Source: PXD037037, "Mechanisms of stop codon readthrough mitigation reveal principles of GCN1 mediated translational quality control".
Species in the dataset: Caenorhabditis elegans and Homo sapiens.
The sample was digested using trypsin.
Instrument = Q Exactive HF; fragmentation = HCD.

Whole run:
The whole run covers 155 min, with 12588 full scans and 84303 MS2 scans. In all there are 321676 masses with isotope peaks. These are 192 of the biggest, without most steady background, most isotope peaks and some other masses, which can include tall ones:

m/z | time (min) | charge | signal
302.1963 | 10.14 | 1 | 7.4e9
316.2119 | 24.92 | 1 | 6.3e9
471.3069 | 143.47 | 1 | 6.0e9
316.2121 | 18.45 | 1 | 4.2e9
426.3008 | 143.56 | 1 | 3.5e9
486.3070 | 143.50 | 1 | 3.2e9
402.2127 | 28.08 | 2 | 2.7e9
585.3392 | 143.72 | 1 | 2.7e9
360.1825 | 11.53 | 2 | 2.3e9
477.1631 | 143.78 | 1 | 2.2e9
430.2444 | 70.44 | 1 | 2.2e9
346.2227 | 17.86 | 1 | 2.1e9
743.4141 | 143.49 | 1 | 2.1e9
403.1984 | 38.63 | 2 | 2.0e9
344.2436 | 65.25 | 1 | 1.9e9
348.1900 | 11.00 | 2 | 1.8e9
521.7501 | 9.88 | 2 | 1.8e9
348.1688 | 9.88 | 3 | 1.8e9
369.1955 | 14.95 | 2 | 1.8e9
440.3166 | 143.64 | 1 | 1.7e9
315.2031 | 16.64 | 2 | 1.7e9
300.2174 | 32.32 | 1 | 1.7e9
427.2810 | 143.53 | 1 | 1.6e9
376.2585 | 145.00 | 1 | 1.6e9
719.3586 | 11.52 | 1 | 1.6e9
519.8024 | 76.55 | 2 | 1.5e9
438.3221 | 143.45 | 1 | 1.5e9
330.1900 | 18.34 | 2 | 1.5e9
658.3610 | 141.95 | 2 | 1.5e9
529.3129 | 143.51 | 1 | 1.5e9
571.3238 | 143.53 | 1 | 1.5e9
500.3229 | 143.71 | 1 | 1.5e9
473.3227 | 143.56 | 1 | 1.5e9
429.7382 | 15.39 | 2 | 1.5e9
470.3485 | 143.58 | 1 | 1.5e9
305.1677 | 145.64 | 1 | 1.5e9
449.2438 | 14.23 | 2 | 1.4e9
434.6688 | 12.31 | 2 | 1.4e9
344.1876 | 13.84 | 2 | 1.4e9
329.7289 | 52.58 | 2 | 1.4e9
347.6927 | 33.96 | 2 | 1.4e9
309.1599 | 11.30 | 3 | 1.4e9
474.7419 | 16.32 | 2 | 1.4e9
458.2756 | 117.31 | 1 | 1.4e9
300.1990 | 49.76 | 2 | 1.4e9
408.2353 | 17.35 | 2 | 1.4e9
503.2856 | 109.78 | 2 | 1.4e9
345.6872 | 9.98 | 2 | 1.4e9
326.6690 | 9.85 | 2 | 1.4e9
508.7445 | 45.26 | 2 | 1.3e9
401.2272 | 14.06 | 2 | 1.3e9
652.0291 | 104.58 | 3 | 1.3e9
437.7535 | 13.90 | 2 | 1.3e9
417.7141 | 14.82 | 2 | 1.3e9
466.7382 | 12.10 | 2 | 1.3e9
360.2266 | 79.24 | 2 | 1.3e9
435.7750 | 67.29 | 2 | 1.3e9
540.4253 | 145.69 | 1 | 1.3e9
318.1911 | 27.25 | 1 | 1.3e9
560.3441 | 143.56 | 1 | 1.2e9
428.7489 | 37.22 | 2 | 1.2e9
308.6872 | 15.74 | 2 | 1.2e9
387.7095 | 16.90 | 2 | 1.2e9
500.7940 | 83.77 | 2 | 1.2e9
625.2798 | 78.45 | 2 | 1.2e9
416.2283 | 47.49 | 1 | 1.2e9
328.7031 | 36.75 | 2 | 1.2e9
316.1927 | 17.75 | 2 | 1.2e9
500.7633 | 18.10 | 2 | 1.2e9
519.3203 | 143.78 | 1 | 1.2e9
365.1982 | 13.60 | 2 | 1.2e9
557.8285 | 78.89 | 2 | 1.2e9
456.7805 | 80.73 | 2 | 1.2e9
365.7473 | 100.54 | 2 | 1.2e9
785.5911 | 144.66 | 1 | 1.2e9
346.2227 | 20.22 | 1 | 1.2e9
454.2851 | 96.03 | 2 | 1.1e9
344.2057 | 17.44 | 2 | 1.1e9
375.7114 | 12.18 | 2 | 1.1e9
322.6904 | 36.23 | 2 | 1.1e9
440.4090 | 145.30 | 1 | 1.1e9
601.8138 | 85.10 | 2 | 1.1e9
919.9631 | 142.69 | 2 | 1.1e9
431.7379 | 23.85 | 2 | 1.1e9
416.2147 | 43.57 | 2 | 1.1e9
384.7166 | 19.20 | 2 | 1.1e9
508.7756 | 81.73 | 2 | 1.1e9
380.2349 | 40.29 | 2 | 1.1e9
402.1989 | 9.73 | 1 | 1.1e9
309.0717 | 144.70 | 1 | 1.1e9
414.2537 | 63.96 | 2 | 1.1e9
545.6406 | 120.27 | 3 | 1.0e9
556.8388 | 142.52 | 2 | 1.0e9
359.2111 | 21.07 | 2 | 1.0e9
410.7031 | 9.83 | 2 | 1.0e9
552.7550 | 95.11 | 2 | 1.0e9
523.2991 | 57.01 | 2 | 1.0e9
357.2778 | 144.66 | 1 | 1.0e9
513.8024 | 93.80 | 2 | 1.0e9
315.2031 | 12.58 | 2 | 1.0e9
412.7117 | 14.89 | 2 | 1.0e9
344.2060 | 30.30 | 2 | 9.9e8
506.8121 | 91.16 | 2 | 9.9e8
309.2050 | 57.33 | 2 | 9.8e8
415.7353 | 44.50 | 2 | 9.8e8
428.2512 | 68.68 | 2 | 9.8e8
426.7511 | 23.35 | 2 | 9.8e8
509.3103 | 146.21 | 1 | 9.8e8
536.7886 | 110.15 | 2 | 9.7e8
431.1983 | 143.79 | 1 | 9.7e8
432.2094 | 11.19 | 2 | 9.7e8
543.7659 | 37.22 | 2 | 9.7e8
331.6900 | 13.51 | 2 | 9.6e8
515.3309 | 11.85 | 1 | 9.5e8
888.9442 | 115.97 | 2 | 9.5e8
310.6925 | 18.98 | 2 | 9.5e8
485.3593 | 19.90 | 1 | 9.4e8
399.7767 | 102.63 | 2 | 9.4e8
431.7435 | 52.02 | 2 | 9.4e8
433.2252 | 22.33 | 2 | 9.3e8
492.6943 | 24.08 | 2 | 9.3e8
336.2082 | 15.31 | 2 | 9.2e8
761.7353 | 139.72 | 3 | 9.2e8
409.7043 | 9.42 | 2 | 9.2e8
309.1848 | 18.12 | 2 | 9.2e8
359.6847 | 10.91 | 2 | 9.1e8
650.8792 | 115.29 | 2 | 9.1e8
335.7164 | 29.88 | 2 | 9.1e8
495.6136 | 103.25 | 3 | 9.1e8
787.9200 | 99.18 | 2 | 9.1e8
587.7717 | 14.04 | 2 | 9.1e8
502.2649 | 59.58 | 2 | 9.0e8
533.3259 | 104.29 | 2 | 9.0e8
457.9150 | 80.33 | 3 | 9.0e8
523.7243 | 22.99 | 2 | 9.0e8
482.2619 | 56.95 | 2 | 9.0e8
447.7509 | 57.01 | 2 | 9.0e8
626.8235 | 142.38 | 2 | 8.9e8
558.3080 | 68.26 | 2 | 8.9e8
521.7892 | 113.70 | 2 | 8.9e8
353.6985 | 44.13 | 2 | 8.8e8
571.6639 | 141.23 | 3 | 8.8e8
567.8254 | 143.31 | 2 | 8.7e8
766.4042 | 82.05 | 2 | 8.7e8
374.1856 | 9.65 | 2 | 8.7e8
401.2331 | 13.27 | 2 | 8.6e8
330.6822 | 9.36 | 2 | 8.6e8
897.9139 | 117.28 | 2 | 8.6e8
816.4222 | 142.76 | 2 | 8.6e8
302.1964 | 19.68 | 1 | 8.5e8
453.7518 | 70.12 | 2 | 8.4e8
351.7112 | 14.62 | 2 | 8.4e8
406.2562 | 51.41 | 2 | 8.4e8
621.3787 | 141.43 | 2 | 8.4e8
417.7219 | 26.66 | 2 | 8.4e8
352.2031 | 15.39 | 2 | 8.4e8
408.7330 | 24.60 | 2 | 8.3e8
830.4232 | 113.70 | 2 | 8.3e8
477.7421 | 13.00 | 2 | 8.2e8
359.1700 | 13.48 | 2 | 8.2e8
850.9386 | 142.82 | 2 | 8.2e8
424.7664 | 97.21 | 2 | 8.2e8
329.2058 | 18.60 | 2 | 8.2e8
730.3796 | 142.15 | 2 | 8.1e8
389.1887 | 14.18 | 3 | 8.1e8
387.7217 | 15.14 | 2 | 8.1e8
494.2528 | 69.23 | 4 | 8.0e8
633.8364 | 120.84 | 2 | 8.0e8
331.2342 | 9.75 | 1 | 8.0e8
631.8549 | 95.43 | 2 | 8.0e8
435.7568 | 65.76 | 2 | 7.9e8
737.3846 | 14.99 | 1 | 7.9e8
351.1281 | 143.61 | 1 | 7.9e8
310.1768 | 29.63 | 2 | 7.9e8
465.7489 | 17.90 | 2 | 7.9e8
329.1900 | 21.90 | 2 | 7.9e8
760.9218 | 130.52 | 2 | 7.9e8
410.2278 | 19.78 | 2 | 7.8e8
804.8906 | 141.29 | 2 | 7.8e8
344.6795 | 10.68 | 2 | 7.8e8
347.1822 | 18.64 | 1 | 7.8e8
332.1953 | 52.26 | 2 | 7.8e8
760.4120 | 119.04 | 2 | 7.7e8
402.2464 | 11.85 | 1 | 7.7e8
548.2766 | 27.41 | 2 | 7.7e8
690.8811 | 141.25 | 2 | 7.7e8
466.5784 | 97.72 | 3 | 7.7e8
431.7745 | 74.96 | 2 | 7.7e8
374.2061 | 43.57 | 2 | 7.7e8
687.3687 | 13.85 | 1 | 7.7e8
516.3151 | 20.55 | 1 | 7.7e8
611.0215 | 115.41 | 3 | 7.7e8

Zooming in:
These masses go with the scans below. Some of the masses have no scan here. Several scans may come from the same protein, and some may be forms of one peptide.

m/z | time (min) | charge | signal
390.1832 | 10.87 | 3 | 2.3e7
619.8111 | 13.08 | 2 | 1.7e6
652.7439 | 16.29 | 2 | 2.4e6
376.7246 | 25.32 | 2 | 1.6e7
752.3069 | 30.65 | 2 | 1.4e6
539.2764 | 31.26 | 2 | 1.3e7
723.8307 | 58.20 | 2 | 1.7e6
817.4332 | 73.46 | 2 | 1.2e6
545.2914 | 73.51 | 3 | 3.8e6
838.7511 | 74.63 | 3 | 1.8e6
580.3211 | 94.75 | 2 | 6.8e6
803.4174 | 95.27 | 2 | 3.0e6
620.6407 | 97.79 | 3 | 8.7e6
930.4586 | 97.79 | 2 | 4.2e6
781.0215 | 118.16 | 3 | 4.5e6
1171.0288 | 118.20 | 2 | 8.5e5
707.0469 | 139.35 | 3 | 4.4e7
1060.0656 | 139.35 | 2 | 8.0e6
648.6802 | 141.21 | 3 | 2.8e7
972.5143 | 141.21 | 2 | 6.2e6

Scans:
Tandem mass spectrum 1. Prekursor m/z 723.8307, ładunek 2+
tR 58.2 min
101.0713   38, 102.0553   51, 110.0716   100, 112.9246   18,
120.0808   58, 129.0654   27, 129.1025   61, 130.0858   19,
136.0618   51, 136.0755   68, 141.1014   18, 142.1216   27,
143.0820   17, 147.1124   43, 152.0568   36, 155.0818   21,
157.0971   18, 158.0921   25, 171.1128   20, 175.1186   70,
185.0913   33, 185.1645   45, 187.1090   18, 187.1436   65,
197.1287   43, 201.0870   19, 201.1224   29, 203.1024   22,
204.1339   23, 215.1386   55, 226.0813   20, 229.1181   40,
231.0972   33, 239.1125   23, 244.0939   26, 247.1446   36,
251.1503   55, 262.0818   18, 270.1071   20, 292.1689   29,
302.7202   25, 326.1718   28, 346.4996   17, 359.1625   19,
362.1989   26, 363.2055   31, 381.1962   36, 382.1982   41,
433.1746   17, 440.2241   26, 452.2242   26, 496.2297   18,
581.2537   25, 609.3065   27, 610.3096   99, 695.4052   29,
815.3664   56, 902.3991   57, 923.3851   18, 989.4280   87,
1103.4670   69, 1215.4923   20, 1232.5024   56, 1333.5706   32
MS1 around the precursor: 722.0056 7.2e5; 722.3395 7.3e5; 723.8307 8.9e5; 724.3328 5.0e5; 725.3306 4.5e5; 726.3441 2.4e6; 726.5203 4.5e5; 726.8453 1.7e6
Peak labels:
| m/z | ion |
|---|---|
| 102.0553 | imm. E |
| 120.0808 | imm. F |
| 136.0755 | imm. Y |
| 158.0921 | y1-NH3 |
| 175.1186 | y1 |
| 187.1436 | a2 |
| 197.1287 | b2-H2O |
| 215.1386 | b2 |
| 326.1718 | b3-H2O |
| 452.2242 | y3 |
| 815.3664 | y6 |
| 902.3991 | y7 |
| 989.4280 | y8 |
| 1103.4670 | y9 |
| 1215.4923 | y10-NH3 |
| 1333.5706 | y11 |
First choice: ITENSSSFENYR
Conf.: 99%
Protein: GRIP domain-containing protein (golg-4, A0A3P6PCP8)

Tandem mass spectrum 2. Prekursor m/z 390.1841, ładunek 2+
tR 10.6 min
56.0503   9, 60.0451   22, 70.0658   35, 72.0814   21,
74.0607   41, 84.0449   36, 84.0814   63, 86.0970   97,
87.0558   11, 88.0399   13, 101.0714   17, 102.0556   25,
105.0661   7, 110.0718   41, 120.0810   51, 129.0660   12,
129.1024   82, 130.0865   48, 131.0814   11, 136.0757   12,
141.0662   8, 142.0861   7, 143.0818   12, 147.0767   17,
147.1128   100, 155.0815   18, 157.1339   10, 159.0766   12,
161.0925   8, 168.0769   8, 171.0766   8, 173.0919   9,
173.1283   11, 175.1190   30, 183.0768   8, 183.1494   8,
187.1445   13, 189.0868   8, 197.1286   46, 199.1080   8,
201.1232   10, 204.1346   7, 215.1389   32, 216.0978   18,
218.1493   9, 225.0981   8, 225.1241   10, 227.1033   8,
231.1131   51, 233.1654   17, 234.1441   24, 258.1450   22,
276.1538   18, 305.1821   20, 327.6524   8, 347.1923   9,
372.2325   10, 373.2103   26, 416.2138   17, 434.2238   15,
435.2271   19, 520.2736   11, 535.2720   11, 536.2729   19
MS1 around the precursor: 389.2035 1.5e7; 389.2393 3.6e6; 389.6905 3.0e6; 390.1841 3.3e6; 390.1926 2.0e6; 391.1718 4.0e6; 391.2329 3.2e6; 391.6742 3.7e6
Peak labels:
| m/z | ion |
|---|---|
| 60.0451 | a1 |
| 70.0658 | imm. P |
| 74.0607 | imm. T |
| 84.0449 | imm. E-H2O |
| 84.0814 | imm. K-NH3 |
| 102.0556 | imm. E |
| 129.1024 | y1-H2O |
| 130.0865 | y1-NH3 |
| 147.0767 | a2 |
| 147.1128 | y1 |
| 258.1450 | y2-H2O |
| 276.1538 | y2 |
| 373.2103 | y3 |
First choice: SSTMPEK
Conf.: 50%
Protein: glucuronosyltransferase (ugt-31, Q86S61), if the peptide is right

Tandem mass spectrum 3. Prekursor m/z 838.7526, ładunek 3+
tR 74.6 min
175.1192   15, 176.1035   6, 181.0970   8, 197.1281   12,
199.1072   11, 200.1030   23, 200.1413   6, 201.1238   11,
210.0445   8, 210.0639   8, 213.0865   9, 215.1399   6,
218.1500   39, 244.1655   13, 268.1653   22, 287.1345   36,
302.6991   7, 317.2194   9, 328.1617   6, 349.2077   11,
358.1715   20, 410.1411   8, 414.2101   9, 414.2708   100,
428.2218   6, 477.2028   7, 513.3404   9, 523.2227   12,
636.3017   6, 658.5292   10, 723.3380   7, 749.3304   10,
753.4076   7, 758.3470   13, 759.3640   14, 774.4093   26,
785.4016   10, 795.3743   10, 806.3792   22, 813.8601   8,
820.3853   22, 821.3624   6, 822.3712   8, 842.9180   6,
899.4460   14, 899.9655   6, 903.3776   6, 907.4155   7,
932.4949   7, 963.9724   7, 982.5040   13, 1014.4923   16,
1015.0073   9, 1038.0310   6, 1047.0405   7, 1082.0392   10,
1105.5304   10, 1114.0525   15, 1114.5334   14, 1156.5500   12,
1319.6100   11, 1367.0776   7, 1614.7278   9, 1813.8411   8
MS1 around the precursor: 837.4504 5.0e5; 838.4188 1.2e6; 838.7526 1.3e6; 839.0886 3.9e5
Peak labels: nothing assigned
First choice: unassigned

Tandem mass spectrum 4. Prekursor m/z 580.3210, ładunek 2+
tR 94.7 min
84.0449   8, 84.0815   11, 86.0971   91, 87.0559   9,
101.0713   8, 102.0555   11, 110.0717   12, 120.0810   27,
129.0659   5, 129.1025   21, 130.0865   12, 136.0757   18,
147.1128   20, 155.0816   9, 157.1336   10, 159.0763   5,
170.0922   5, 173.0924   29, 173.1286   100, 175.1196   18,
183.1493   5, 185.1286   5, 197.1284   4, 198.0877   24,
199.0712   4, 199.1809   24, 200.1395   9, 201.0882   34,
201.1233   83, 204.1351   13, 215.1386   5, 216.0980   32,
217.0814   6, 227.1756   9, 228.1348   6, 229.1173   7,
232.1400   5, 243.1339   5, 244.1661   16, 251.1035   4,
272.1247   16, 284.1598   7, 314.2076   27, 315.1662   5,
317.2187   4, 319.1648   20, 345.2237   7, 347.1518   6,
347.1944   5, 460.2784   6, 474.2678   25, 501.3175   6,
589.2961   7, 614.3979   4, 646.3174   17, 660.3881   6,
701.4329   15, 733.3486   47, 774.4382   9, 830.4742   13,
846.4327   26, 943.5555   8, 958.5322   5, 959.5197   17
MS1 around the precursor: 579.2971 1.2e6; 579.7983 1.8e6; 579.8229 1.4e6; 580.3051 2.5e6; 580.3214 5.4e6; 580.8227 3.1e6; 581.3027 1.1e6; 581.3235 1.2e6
Peak labels:
| m/z | ion |
|---|---|
| 84.0449 | imm. E-H2O |
| 84.0815 | imm. K-NH3 |
| 86.0971 | imm. L/I |
| 87.0559 | imm. N |
| 102.0555 | imm. E |
| 129.1025 | y1-H2O |
| 130.0865 | y1-NH3 |
| 147.1128 | y1 |
| 173.0924 | a2 |
| 201.0882 | b2 |
| 272.1247 | b3 |
| 314.2076 | internal SLL |
| 315.1662 | internal LNS |
| 347.1944 | y3 |
| 460.2784 | y4 |
| 660.3881 | y6 |
| 774.4382 | y7 |
First choice: AEALNSLLAEK via the M+1 peak
Conf.: 80%
Protein: GRIP domain-containing protein (golg-4, A0A3P6PCP8), if the peptide is right

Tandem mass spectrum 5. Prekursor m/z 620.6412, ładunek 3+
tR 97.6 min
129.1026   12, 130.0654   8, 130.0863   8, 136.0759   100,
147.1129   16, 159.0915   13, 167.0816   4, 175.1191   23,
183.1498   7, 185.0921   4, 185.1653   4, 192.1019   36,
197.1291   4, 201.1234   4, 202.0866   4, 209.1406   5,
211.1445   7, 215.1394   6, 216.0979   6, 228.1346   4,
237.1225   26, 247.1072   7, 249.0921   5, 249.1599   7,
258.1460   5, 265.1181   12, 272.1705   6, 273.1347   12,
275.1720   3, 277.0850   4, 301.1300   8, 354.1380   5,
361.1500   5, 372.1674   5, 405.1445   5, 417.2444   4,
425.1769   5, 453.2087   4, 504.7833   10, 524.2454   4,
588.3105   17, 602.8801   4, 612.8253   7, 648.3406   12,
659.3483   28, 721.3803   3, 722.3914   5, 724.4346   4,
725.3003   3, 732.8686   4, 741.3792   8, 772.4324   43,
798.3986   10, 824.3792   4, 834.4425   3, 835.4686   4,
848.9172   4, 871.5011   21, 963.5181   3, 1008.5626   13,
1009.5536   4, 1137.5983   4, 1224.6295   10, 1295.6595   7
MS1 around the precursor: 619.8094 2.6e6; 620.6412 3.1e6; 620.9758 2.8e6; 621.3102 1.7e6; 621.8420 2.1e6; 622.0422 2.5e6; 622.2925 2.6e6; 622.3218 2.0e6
Peak labels:
| m/z | ion |
|---|---|
| 136.0759 | imm. Y |
| 159.0915 | imm. W |
| 175.1191 | y1 |
| 216.0979 | internal TN |
| 228.1346 | internal NL |
| 237.1225 | a2 |
| 247.1072 | b2-H2O |
| 265.1181 | b2 |
| 273.1347 | internal NW-CO |
| 301.1300 | internal NW |
| 361.1500 | b3-H2O |
| 372.1674 | internal NWA |
| 417.2444 | y3 |
| 425.1769 | internal ASEH |
| 453.2087 | internal SEHV |
| 504.7833 | y9²⁺ |
| 588.3105 | y5 |
| 612.8253 | y11²⁺ |
| 648.3406 | y12²⁺ |
| 659.3483 | y6 |
| 732.8686 | y13-NH3²⁺ |
| 741.3792 | y13²⁺ |
| 772.4324 | y7 |
| 798.3986 | y14²⁺ |
| 848.9172 | y15²⁺ |
| 871.5011 | y8 |
| 1008.5626 | y9 |
| 1137.5983 | y10 |
| 1224.6295 | y11 |
| 1295.6595 | y12 |
First choice: YTNWASEHVLAGNLER
Conf.: 99%
Protein: glucuronosyltransferase (ugt-31, Q86S61)

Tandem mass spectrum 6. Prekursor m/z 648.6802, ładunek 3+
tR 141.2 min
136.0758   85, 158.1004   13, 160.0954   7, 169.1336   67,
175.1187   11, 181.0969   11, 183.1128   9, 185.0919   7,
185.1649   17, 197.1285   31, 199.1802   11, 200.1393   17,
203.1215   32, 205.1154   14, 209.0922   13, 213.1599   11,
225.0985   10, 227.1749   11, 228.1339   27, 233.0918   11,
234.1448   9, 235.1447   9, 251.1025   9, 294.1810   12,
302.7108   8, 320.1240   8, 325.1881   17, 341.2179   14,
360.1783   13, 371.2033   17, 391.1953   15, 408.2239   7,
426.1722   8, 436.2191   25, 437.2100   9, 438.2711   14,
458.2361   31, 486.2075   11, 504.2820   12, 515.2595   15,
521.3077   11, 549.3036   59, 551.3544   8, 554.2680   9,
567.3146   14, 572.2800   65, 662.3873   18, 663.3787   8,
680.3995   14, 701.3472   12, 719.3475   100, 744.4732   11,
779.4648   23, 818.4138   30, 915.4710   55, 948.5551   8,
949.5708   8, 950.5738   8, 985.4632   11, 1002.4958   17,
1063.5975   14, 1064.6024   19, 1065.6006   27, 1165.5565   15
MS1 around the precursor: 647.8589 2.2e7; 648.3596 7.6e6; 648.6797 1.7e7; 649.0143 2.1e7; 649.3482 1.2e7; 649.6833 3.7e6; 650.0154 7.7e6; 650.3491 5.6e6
Peak labels:
| m/z | ion |
|---|---|
| 136.0758 | imm. Y |
| 169.1336 | internal PV-CO |
| 185.0919 | internal SP |
| 185.1649 | internal LV-CO |
| 197.1285 | internal PV |
| 199.1802 | internal IL-CO |
| 200.1393 | internal LN-CO |
| 209.0922 | b2-H2O |
| 213.1599 | internal LV |
| 225.0985 | internal SH |
| 227.1749 | internal IL |
| 228.1339 | internal LN |
| 233.0918 | internal YS-H2O |
| 234.1448 | y2 |
| 251.1025 | internal YS |
| 325.1881 | internal PLN |
| 341.2179 | internal LNI |
| 360.1783 | y7²⁺ |
| 371.2033 | y3 |
| 436.2191 | b4-H2O |
| 437.2100 | b4-NH3 |
| 438.2711 | internal PLNI |
| 458.2361 | y4 |
| 515.2595 | y5 |
| 549.3036 | b5-H2O |
| 551.3544 | internal PLNIL |
| 554.2680 | y6-H2O |
| 567.3146 | b5 |
| 572.2800 | y6 |
| 662.3873 | b6-H2O |
| 663.3787 | b6-NH3 |
| 680.3995 | b6 |
| 701.3472 | y7-H2O |
| 719.3475 | y7 |
| 779.4648 | b7 |
| 818.4138 | y8 |
| 915.4710 | y9 |
| 985.4632 | y10-NH3 |
| 1002.4958 | y10 |
| 1165.5565 | y11 |
First choice: EPLNILVYSPVFGGSHSK
Conf.: 99%
Protein: glucuronosyltransferase (ugt-31, Q86S61)

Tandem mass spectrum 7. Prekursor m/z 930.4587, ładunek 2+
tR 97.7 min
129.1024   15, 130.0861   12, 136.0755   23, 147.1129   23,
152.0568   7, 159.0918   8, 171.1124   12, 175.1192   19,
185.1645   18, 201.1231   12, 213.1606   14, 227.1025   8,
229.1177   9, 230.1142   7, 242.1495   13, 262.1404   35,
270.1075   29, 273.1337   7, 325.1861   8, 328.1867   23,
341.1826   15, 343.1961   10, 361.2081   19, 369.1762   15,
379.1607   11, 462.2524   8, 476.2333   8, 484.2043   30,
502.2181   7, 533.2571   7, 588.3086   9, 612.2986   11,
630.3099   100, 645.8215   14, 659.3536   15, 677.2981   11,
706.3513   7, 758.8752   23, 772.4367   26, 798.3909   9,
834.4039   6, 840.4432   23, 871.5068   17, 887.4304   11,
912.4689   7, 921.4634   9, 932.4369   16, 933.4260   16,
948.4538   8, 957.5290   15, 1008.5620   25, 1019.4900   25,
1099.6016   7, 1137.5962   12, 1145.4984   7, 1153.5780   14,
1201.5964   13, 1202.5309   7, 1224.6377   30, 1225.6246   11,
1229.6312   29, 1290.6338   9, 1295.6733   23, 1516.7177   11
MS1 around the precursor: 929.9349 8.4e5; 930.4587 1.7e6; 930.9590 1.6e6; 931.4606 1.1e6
Same neutral mass as scan 5, at another charge and at about the same time. Recurring here: scan 5's y6, y7, y8, y9, y10, y11, y12 and y14²⁺.
Peak labels:
| m/z | ion |
|---|---|
| 136.0755 | imm. Y |
| 159.0918 | imm. W |
| 175.1192 | y1 |
| 242.1495 | internal LAG |
| 379.1607 | b3 |
| 588.3086 | y5 |
| 659.3536 | y6 |
| 772.4367 | y7 |
| 798.3909 | y14²⁺ |
| 834.4039 | b15-H2O²⁺ |
| 871.5068 | y8 |
| 921.4634 | p-H2O²⁺ |
| 1008.5620 | y9 |
| 1137.5962 | y10 |
| 1224.6377 | y11 |
| 1295.6733 | y12 |
First choice: YTNWASEHVLAGNLER
Conf.: 99%
Protein: glucuronosyltransferase (ugt-31, Q86S61)

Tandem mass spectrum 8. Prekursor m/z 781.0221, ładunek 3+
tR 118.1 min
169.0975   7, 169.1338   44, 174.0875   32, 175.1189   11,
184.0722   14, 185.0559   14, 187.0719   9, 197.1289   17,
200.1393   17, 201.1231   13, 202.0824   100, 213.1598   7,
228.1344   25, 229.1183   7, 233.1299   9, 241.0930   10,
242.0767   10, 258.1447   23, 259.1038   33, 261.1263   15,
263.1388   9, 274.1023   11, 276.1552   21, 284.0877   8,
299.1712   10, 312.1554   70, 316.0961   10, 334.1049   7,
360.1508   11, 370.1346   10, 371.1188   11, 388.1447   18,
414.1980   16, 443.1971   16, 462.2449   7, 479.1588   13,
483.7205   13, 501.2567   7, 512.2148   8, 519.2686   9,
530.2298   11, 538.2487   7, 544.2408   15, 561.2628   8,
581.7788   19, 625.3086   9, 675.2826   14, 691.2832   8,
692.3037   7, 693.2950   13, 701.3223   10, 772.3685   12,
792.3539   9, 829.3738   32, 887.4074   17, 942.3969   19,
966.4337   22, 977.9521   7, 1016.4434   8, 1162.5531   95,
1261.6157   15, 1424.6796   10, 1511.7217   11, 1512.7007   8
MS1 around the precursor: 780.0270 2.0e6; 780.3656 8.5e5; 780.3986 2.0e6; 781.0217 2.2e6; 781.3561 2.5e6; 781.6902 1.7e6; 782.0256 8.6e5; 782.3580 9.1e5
Peak labels:
| m/z | ion |
|---|---|
| 169.1338 | internal PV-CO |
| 174.0875 | a2 |
| 184.0722 | b2-H2O |
| 185.0559 | b2-NH3 |
| 187.0719 | internal GE |
| 197.1289 | internal PV |
| 202.0824 | b2 |
| 241.0930 | b3-H2O |
| 242.0767 | b3-NH3 |
| 258.1447 | y2-H2O |
| 259.1038 | b3 |
| 263.1388 | internal YV |
| 274.1023 | internal SGE |
| 276.1552 | y2 |
| 312.1554 | internal PVD |
| 316.0961 | internal DMS-H2O |
| 334.1049 | internal DMS |
| 360.1508 | a4 |
| 370.1346 | b4-H2O |
| 371.1188 | b4-NH3 |
| 388.1447 | b4 |
| 443.1971 | internal PVDM |
| 462.2449 | internal PVHGA |
| 483.7205 | y8²⁺ |
| 530.2298 | internal PVDMS |
| 538.2487 | y4 |
| 581.7788 | y10²⁺ |
| 625.3086 | internal PVHGAY |
| 693.2950 | internal PVDMSY |
| 701.3223 | y5 |
| 829.3738 | y7 |
| 966.4337 | y8 |
| 1162.5531 | y10 |
| 1261.6157 | y11 |
| 1424.6796 | y12 |
| 1511.7217 | y13 |
| 1512.7007 | b14 |
First choice: NSGEPVDMSYVPVHGAYFDEK
Conf.: 99%
Protein: glucuronosyltransferase (ugt-31, Q86S61)

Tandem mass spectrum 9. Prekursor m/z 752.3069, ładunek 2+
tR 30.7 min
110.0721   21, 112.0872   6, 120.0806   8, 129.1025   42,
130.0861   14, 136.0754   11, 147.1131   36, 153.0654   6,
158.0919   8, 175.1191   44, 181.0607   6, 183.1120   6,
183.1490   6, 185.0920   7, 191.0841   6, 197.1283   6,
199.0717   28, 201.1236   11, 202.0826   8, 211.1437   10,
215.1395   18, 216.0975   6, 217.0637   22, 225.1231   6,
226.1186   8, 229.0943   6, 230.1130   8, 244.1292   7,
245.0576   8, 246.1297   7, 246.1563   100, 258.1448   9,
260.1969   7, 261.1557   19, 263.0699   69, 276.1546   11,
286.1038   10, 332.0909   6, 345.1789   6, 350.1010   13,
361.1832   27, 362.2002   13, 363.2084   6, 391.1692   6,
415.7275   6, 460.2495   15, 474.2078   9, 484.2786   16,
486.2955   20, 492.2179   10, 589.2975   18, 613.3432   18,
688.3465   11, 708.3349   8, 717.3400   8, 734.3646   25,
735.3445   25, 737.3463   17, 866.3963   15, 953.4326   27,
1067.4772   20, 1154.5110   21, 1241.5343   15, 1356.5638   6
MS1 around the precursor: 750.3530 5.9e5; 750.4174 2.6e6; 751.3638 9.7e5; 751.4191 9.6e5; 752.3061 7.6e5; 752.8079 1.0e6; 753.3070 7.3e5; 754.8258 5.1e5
Peak labels:
| m/z | ion |
|---|---|
| 112.0872 | imm. R-NH3 |
| 136.0754 | imm. Y |
| 158.0919 | y1-NH3 |
| 175.1191 | y1 |
| 199.0717 | b2-CH4SO |
| 202.0826 | internal SN |
| 245.0576 | b2-H2O |
| 246.1563 | y2 |
| 263.0699 | b2 |
| 286.1038 | b3-CH4SO |
| 332.0909 | b3-H2O |
| 350.1010 | b3 |
| 361.1832 | y3 |
| 460.2495 | y4 |
| 589.2975 | y5 |
| 866.3963 | y7 |
| 953.4326 | y8 |
| 1067.4772 | y9 |
| 1154.5110 | y10 |
| 1241.5343 | y11 |
| 1356.5638 | y12 |
First choice: M(ox)DSSNSNYEVDAR
Conf.: 99%
Protein: Innexin (inx-22, Q9N3R5)

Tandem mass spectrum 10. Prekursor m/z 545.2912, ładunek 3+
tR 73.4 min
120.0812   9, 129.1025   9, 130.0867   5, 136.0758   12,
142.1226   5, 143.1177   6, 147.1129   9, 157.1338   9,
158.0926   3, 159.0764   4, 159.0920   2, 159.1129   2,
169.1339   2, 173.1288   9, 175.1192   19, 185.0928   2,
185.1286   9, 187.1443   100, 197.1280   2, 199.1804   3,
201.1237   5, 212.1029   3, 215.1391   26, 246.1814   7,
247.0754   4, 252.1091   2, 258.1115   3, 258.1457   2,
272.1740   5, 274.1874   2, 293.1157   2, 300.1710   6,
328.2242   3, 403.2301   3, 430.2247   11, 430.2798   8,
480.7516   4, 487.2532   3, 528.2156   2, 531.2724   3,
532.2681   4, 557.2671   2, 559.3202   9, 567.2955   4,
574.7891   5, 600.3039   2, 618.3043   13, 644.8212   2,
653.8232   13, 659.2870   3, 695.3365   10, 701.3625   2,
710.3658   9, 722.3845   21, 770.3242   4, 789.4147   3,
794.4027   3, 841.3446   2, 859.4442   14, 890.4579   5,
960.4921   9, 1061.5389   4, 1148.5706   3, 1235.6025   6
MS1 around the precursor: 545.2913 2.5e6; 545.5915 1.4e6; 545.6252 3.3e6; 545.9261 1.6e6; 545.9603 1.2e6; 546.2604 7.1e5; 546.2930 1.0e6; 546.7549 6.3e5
Peak labels:
| m/z | ion |
|---|---|
| 136.0758 | imm. Y |
| 157.1338 | internal LA-CO |
| 158.0926 | y1-NH3 |
| 159.0764 | internal AS |
| 175.1192 | y1 |
| 185.1286 | internal LA |
| 187.1443 | a2 |
| 197.1280 | b2-H2O |
| 215.1391 | b2 |
| 274.1874 | y2 |
| 293.1157 | internal YE |
| 328.2242 | b3 |
| 430.2247 | y7²⁺ |
| 430.2798 | y4 |
| 480.7516 | y8²⁺ |
| 531.2724 | y9²⁺ |
| 559.3202 | y5 |
| 574.7891 | y10²⁺ |
| 618.3043 | y11²⁺ |
| 644.8212 | y12-H2O²⁺ |
| 653.8232 | y12²⁺ |
| 701.3625 | y13-H2O²⁺ |
| 710.3658 | y13²⁺ |
| 722.3845 | y6 |
| 859.4442 | y7 |
| 960.4921 | y8 |
| 1061.5389 | y9 |
| 1148.5706 | y10 |
| 1235.6025 | y11 |
First choice: TILASSTTHYEGVVR
Conf.: 99%
Protein: glucuronosyltransferase (ugt-31, Q86S61)

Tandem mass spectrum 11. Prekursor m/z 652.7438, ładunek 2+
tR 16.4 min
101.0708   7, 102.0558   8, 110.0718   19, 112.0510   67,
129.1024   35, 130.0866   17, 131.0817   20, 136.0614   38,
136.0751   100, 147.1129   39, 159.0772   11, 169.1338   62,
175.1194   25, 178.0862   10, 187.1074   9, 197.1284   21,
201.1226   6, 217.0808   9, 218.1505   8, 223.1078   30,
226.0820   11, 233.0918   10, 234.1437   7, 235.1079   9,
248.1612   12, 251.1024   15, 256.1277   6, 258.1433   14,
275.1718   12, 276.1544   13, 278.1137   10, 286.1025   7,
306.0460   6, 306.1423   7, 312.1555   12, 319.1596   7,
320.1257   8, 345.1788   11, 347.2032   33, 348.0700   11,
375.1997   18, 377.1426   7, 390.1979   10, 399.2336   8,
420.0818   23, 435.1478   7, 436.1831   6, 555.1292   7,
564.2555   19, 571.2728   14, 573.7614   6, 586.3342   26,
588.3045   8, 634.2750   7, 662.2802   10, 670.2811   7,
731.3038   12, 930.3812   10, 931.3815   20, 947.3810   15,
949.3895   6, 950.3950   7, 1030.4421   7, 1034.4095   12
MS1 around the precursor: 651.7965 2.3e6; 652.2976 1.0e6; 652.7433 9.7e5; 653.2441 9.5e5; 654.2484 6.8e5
Peak labels: nothing assigned
First choice: unidentified

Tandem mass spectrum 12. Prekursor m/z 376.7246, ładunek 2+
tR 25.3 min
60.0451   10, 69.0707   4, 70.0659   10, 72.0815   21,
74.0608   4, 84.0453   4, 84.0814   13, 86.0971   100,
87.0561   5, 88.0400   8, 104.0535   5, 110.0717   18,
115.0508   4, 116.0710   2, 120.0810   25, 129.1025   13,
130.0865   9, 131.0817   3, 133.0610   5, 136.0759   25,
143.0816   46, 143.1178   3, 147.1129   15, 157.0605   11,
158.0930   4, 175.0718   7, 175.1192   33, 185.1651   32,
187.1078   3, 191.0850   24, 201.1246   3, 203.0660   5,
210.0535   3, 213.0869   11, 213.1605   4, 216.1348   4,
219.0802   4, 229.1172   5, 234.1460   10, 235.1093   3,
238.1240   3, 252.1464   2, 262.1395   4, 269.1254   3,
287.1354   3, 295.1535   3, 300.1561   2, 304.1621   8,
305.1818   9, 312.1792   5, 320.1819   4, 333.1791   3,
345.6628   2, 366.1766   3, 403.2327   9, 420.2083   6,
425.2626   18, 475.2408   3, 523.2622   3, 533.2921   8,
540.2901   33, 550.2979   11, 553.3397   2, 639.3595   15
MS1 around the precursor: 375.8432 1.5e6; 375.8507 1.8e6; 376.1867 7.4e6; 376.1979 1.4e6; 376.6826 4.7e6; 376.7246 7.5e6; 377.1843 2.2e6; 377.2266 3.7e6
Peak labels: nothing assigned
First choice: none found

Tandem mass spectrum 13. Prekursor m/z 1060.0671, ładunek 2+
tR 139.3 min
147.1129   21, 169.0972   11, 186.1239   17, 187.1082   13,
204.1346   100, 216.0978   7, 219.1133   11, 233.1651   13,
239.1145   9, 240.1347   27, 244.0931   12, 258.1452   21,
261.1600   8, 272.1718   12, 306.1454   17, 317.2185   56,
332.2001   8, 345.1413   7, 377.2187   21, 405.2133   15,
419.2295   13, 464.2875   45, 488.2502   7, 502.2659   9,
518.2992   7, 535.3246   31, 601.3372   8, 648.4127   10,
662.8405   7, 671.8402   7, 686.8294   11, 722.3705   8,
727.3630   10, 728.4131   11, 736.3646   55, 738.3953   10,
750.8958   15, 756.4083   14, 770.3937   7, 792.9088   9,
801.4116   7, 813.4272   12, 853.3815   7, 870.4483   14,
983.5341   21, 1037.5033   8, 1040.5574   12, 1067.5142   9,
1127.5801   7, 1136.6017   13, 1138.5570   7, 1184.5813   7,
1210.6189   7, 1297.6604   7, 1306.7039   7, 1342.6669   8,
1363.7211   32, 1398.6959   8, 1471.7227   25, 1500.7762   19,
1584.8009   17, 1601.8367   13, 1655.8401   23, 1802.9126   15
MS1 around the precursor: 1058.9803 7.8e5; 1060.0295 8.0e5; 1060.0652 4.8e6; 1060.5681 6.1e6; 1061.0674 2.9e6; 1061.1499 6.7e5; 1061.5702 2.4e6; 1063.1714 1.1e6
Peak labels:
| m/z | ion |
|---|---|
| 147.1129 | y1 |
| 169.0972 | b2-H2O |
| 186.1239 | y2-H2O |
| 187.1082 | b2 |
| 204.1346 | y2 |
| 216.0978 | internal TN |
| 219.1133 | internal AF |
| 233.1651 | internal FL-CO |
| 239.1145 | internal TH |
| 240.1347 | b3-H2O |
| 244.0931 | internal NE |
| 258.1452 | b3 |
| 261.1600 | internal FL |
| 306.1454 | internal SAF |
| 317.2185 | y3 |
| 332.2001 | internal AFL |
| 345.1413 | internal TNE |
| 377.2187 | a4 |
| 405.2133 | b4 |
| 419.2295 | internal SAFL |
| 464.2875 | y4 |
| 518.2992 | b5 |
| 535.3246 | y5 |
| 601.3372 | b6-H2O |
| 648.4127 | y6 |
| 662.8405 | b14-H2O²⁺ |
| 671.8402 | b14²⁺ |
| 727.3630 | b15-H2O²⁺ |
| 728.4131 | a7 |
| 736.3646 | b15²⁺ |
| 738.3953 | b7-H2O |
| 750.8958 | y15²⁺ |
| 756.4083 | b7 |
| 792.9088 | b16²⁺ |
| 801.4116 | y16²⁺ |
| 813.4272 | b8 |
| 870.4483 | b9 |
| 983.5341 | b10 |
| 1040.5574 | b11 |
| 1127.5801 | b12 |
| 1136.6017 | y11 |
| 1210.6189 | b13-H2O |
| 1306.7039 | y13 |
| 1342.6669 | b14 |
| 1363.7211 | y14 |
| 1471.7227 | b15 |
| 1500.7762 | y15 |
| 1584.8009 | b16 |
| 1601.8367 | y16 |
| 1655.8401 | b17 |
| 1802.9126 | b18 |
First choice: VSAFLTHGGLGSTNELAFIGK
Conf.: 99%
Protein: glucuronosyltransferase (ugt-31, Q86S61)

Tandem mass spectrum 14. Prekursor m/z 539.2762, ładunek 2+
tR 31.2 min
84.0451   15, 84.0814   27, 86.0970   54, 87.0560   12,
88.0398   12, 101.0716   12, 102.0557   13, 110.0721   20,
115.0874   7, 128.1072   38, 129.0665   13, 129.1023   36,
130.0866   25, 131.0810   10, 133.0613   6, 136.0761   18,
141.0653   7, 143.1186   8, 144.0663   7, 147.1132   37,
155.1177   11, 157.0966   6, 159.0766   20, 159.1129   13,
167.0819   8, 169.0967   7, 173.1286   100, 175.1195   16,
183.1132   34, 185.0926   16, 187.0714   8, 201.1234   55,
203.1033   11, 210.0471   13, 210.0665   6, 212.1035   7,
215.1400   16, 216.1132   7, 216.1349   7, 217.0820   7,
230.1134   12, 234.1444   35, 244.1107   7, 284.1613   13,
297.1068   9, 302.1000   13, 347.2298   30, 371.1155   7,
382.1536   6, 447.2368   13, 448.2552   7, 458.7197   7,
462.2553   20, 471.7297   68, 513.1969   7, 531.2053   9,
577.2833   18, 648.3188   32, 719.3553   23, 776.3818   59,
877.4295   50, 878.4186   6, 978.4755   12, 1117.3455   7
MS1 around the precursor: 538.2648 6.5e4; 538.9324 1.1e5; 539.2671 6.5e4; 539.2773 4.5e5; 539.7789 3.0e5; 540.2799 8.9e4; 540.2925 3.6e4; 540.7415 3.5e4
Peak labels:
| m/z | ion |
|---|---|
| 84.0814 | imm. K-NH3 |
| 86.0970 | imm. L/I |
| 88.0398 | imm. D |
| 101.0716 | internal GA-CO |
| 129.0665 | internal GA |
| 129.1023 | y1-H2O |
| 130.0866 | y1-NH3 |
| 131.0810 | internal TG-CO |
| 141.0653 | internal TG-H2O |
| 147.1132 | y1 |
| 159.0766 | internal TG |
| 173.1286 | a2 |
| 183.1132 | b2-H2O |
| 185.0926 | internal TT-H2O |
| 187.0714 | internal AD |
| 201.1234 | b2 |
| 203.1033 | internal TT |
| 212.1035 | internal TGA-H2O |
| 216.1349 | y2-H2O |
| 230.1134 | internal TGA |
| 234.1444 | y2 |
| 284.1613 | b3-H2O |
| 302.1000 | internal ADD |
| 347.2298 | y3 |
| 462.2553 | y4 |
| 577.2833 | y5 |
| 648.3188 | y6 |
| 719.3553 | y7 |
| 776.3818 | y8 |
| 877.4295 | y9 |
| 978.4755 | y10 |
First choice: VTTGAADDLSK
Conf.: 99%
Protein: ATP-dependent zinc metalloprotease YME1 homolog (ymel-1, P54813)

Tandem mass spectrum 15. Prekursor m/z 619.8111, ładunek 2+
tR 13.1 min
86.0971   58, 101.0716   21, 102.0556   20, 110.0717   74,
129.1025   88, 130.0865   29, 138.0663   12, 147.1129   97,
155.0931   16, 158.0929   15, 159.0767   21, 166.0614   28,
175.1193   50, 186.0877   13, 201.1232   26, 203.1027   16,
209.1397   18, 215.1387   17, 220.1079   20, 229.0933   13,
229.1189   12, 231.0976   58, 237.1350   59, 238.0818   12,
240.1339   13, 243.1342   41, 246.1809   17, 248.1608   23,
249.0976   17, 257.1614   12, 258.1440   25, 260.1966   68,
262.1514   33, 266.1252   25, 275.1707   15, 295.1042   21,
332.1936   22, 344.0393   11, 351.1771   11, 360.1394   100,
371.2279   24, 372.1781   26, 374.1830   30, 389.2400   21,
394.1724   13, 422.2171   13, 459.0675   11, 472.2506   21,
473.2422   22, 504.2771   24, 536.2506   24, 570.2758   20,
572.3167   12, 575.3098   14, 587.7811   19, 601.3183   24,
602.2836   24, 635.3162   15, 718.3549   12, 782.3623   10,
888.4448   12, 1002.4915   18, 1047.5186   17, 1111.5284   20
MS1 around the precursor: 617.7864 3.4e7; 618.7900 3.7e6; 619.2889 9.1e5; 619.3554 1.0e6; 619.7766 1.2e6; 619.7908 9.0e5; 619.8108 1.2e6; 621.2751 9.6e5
Peak labels:
| m/z | ion |
|---|---|
| 86.0971 | imm. L/I |
| 101.0716 | imm. Q |
| 102.0556 | imm. E |
| 110.0717 | imm. H |
| 129.1025 | y1-H2O |
| 130.0865 | y1-NH3 |
| 147.1129 | y1 |
| 209.1397 | a2 |
| 237.1350 | b2 |
| 257.1614 | y2-H2O |
| 258.1440 | y2-NH3 |
| 275.1707 | y2 |
| 351.1771 | b3 |
| 371.2279 | y3-NH3 |
| 372.1781 | y6-NH3²⁺ |
| 422.2171 | b4 |
| 570.2758 | y10²⁺ |
| 888.4448 | y8 |
| 1002.4915 | y9 |
First choice: VHNAGQEDIQK
Conf.: 99%
Protein: GRIP domain-containing protein (golg-4, A0A3P6PCP8)

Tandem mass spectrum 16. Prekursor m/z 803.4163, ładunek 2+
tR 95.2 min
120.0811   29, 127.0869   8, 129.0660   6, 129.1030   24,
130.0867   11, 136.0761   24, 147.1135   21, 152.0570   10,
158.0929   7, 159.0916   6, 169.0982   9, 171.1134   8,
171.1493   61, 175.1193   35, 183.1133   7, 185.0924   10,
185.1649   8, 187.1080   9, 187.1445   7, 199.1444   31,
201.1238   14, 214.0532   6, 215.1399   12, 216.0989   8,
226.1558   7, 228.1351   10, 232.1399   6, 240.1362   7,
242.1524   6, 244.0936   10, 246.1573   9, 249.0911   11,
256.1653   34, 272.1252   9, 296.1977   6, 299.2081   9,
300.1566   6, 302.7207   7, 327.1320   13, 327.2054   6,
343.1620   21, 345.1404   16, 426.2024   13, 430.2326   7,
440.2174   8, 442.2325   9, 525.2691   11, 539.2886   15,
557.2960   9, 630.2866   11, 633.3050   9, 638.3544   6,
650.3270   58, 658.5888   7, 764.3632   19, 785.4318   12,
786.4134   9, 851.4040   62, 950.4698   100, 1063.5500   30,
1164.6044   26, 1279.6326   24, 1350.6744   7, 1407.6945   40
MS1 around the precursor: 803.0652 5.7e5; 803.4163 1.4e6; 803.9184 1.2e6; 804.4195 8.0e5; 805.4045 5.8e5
Peak labels:
| m/z | ion |
|---|---|
| 120.0811 | imm. F |
| 129.0660 | internal GA |
| 158.0929 | y1-NH3 |
| 169.0982 | internal VS-H2O |
| 171.1493 | a2 |
| 175.1193 | y1 |
| 187.1080 | internal VS |
| 187.1445 | internal TI-CO |
| 199.1444 | b2 |
| 215.1399 | internal TI |
| 228.1351 | internal VGA |
| 244.0936 | internal GAD |
| 256.1653 | b3 |
| 299.2081 | a4 |
| 327.2054 | b4 |
| 343.1620 | internal VGAD |
| 345.1404 | internal GADT |
| 426.2024 | y8²⁺ |
| 442.2325 | b5 |
| 525.2691 | b6-H2O |
| 633.3050 | y6-NH3 |
| 638.3544 | b7-H2O |
| 650.3270 | y6 |
| 764.3632 | y7 |
| 851.4040 | y8 |
| 950.4698 | y9 |
| 1063.5500 | y10 |
| 1164.6044 | y11 |
| 1279.6326 | y12 |
| 1350.6744 | y13 |
| 1407.6945 | y14 |
First choice: VVGADTIVSNPGSFSR
Conf.: 99%
Protein: Probable DNA polymerase epsilon subunit 2 (pole-2, Q19196)

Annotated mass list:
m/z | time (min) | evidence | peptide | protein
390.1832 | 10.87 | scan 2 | SSTMPEK (only a guess) | ugt-31, if the peptide is right
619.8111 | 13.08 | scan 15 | VHNAGQEDIQK | golg-4
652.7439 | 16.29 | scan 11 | not assigned | -
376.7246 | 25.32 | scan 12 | not assigned | -
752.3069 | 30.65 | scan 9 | M(ox)DSSNSNYEVDAR | inx-22
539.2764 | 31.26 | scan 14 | VTTGAADDLSK | ymel-1
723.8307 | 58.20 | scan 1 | ITENSSSFENYR | golg-4
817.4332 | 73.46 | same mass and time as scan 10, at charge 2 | TILASSTTHYEGVVR | ugt-31
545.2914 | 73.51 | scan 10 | TILASSTTHYEGVVR | ugt-31
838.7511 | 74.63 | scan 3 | not assigned | -
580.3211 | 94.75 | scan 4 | AEALNSLLAEK via the M+1 peak (uncertain) | golg-4, if the peptide is right
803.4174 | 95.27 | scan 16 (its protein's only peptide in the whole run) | VVGADTIVSNPGSFSR | pole-2 (rests on one peptide)
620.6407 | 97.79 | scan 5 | YTNWASEHVLAGNLER | ugt-31
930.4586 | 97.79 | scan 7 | YTNWASEHVLAGNLER | ugt-31
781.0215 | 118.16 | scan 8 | NSGEPVDMSYVPVHGAYFDEK | ugt-31
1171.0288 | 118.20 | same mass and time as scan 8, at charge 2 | NSGEPVDMSYVPVHGAYFDEK | ugt-31
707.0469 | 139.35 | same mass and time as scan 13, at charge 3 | VSAFLTHGGLGSTNELAFIGK | ugt-31
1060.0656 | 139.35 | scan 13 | VSAFLTHGGLGSTNELAFIGK | ugt-31
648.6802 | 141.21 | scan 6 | EPLNILVYSPVFGGSHSK | ugt-31
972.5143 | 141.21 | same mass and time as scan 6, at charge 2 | EPLNILVYSPVFGGSHSK | ugt-31

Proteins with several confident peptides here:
- Scans 1 and 15: 2 peptides of GRIP domain-containing protein (golg-4, A0A3P6PCP8). These scans cover residues 456-467 and 834-844 of its 1642 residues. Scan 4 may belong here too.
- Scans 5, 6, 7, 8, 10 and 13: 5 peptides of glucuronosyltransferase (ugt-31, Q86S61). These scans cover residues 15-32, 162-197, 204-219 and 368-388 of its 521 residues. Scan 2 may belong here too.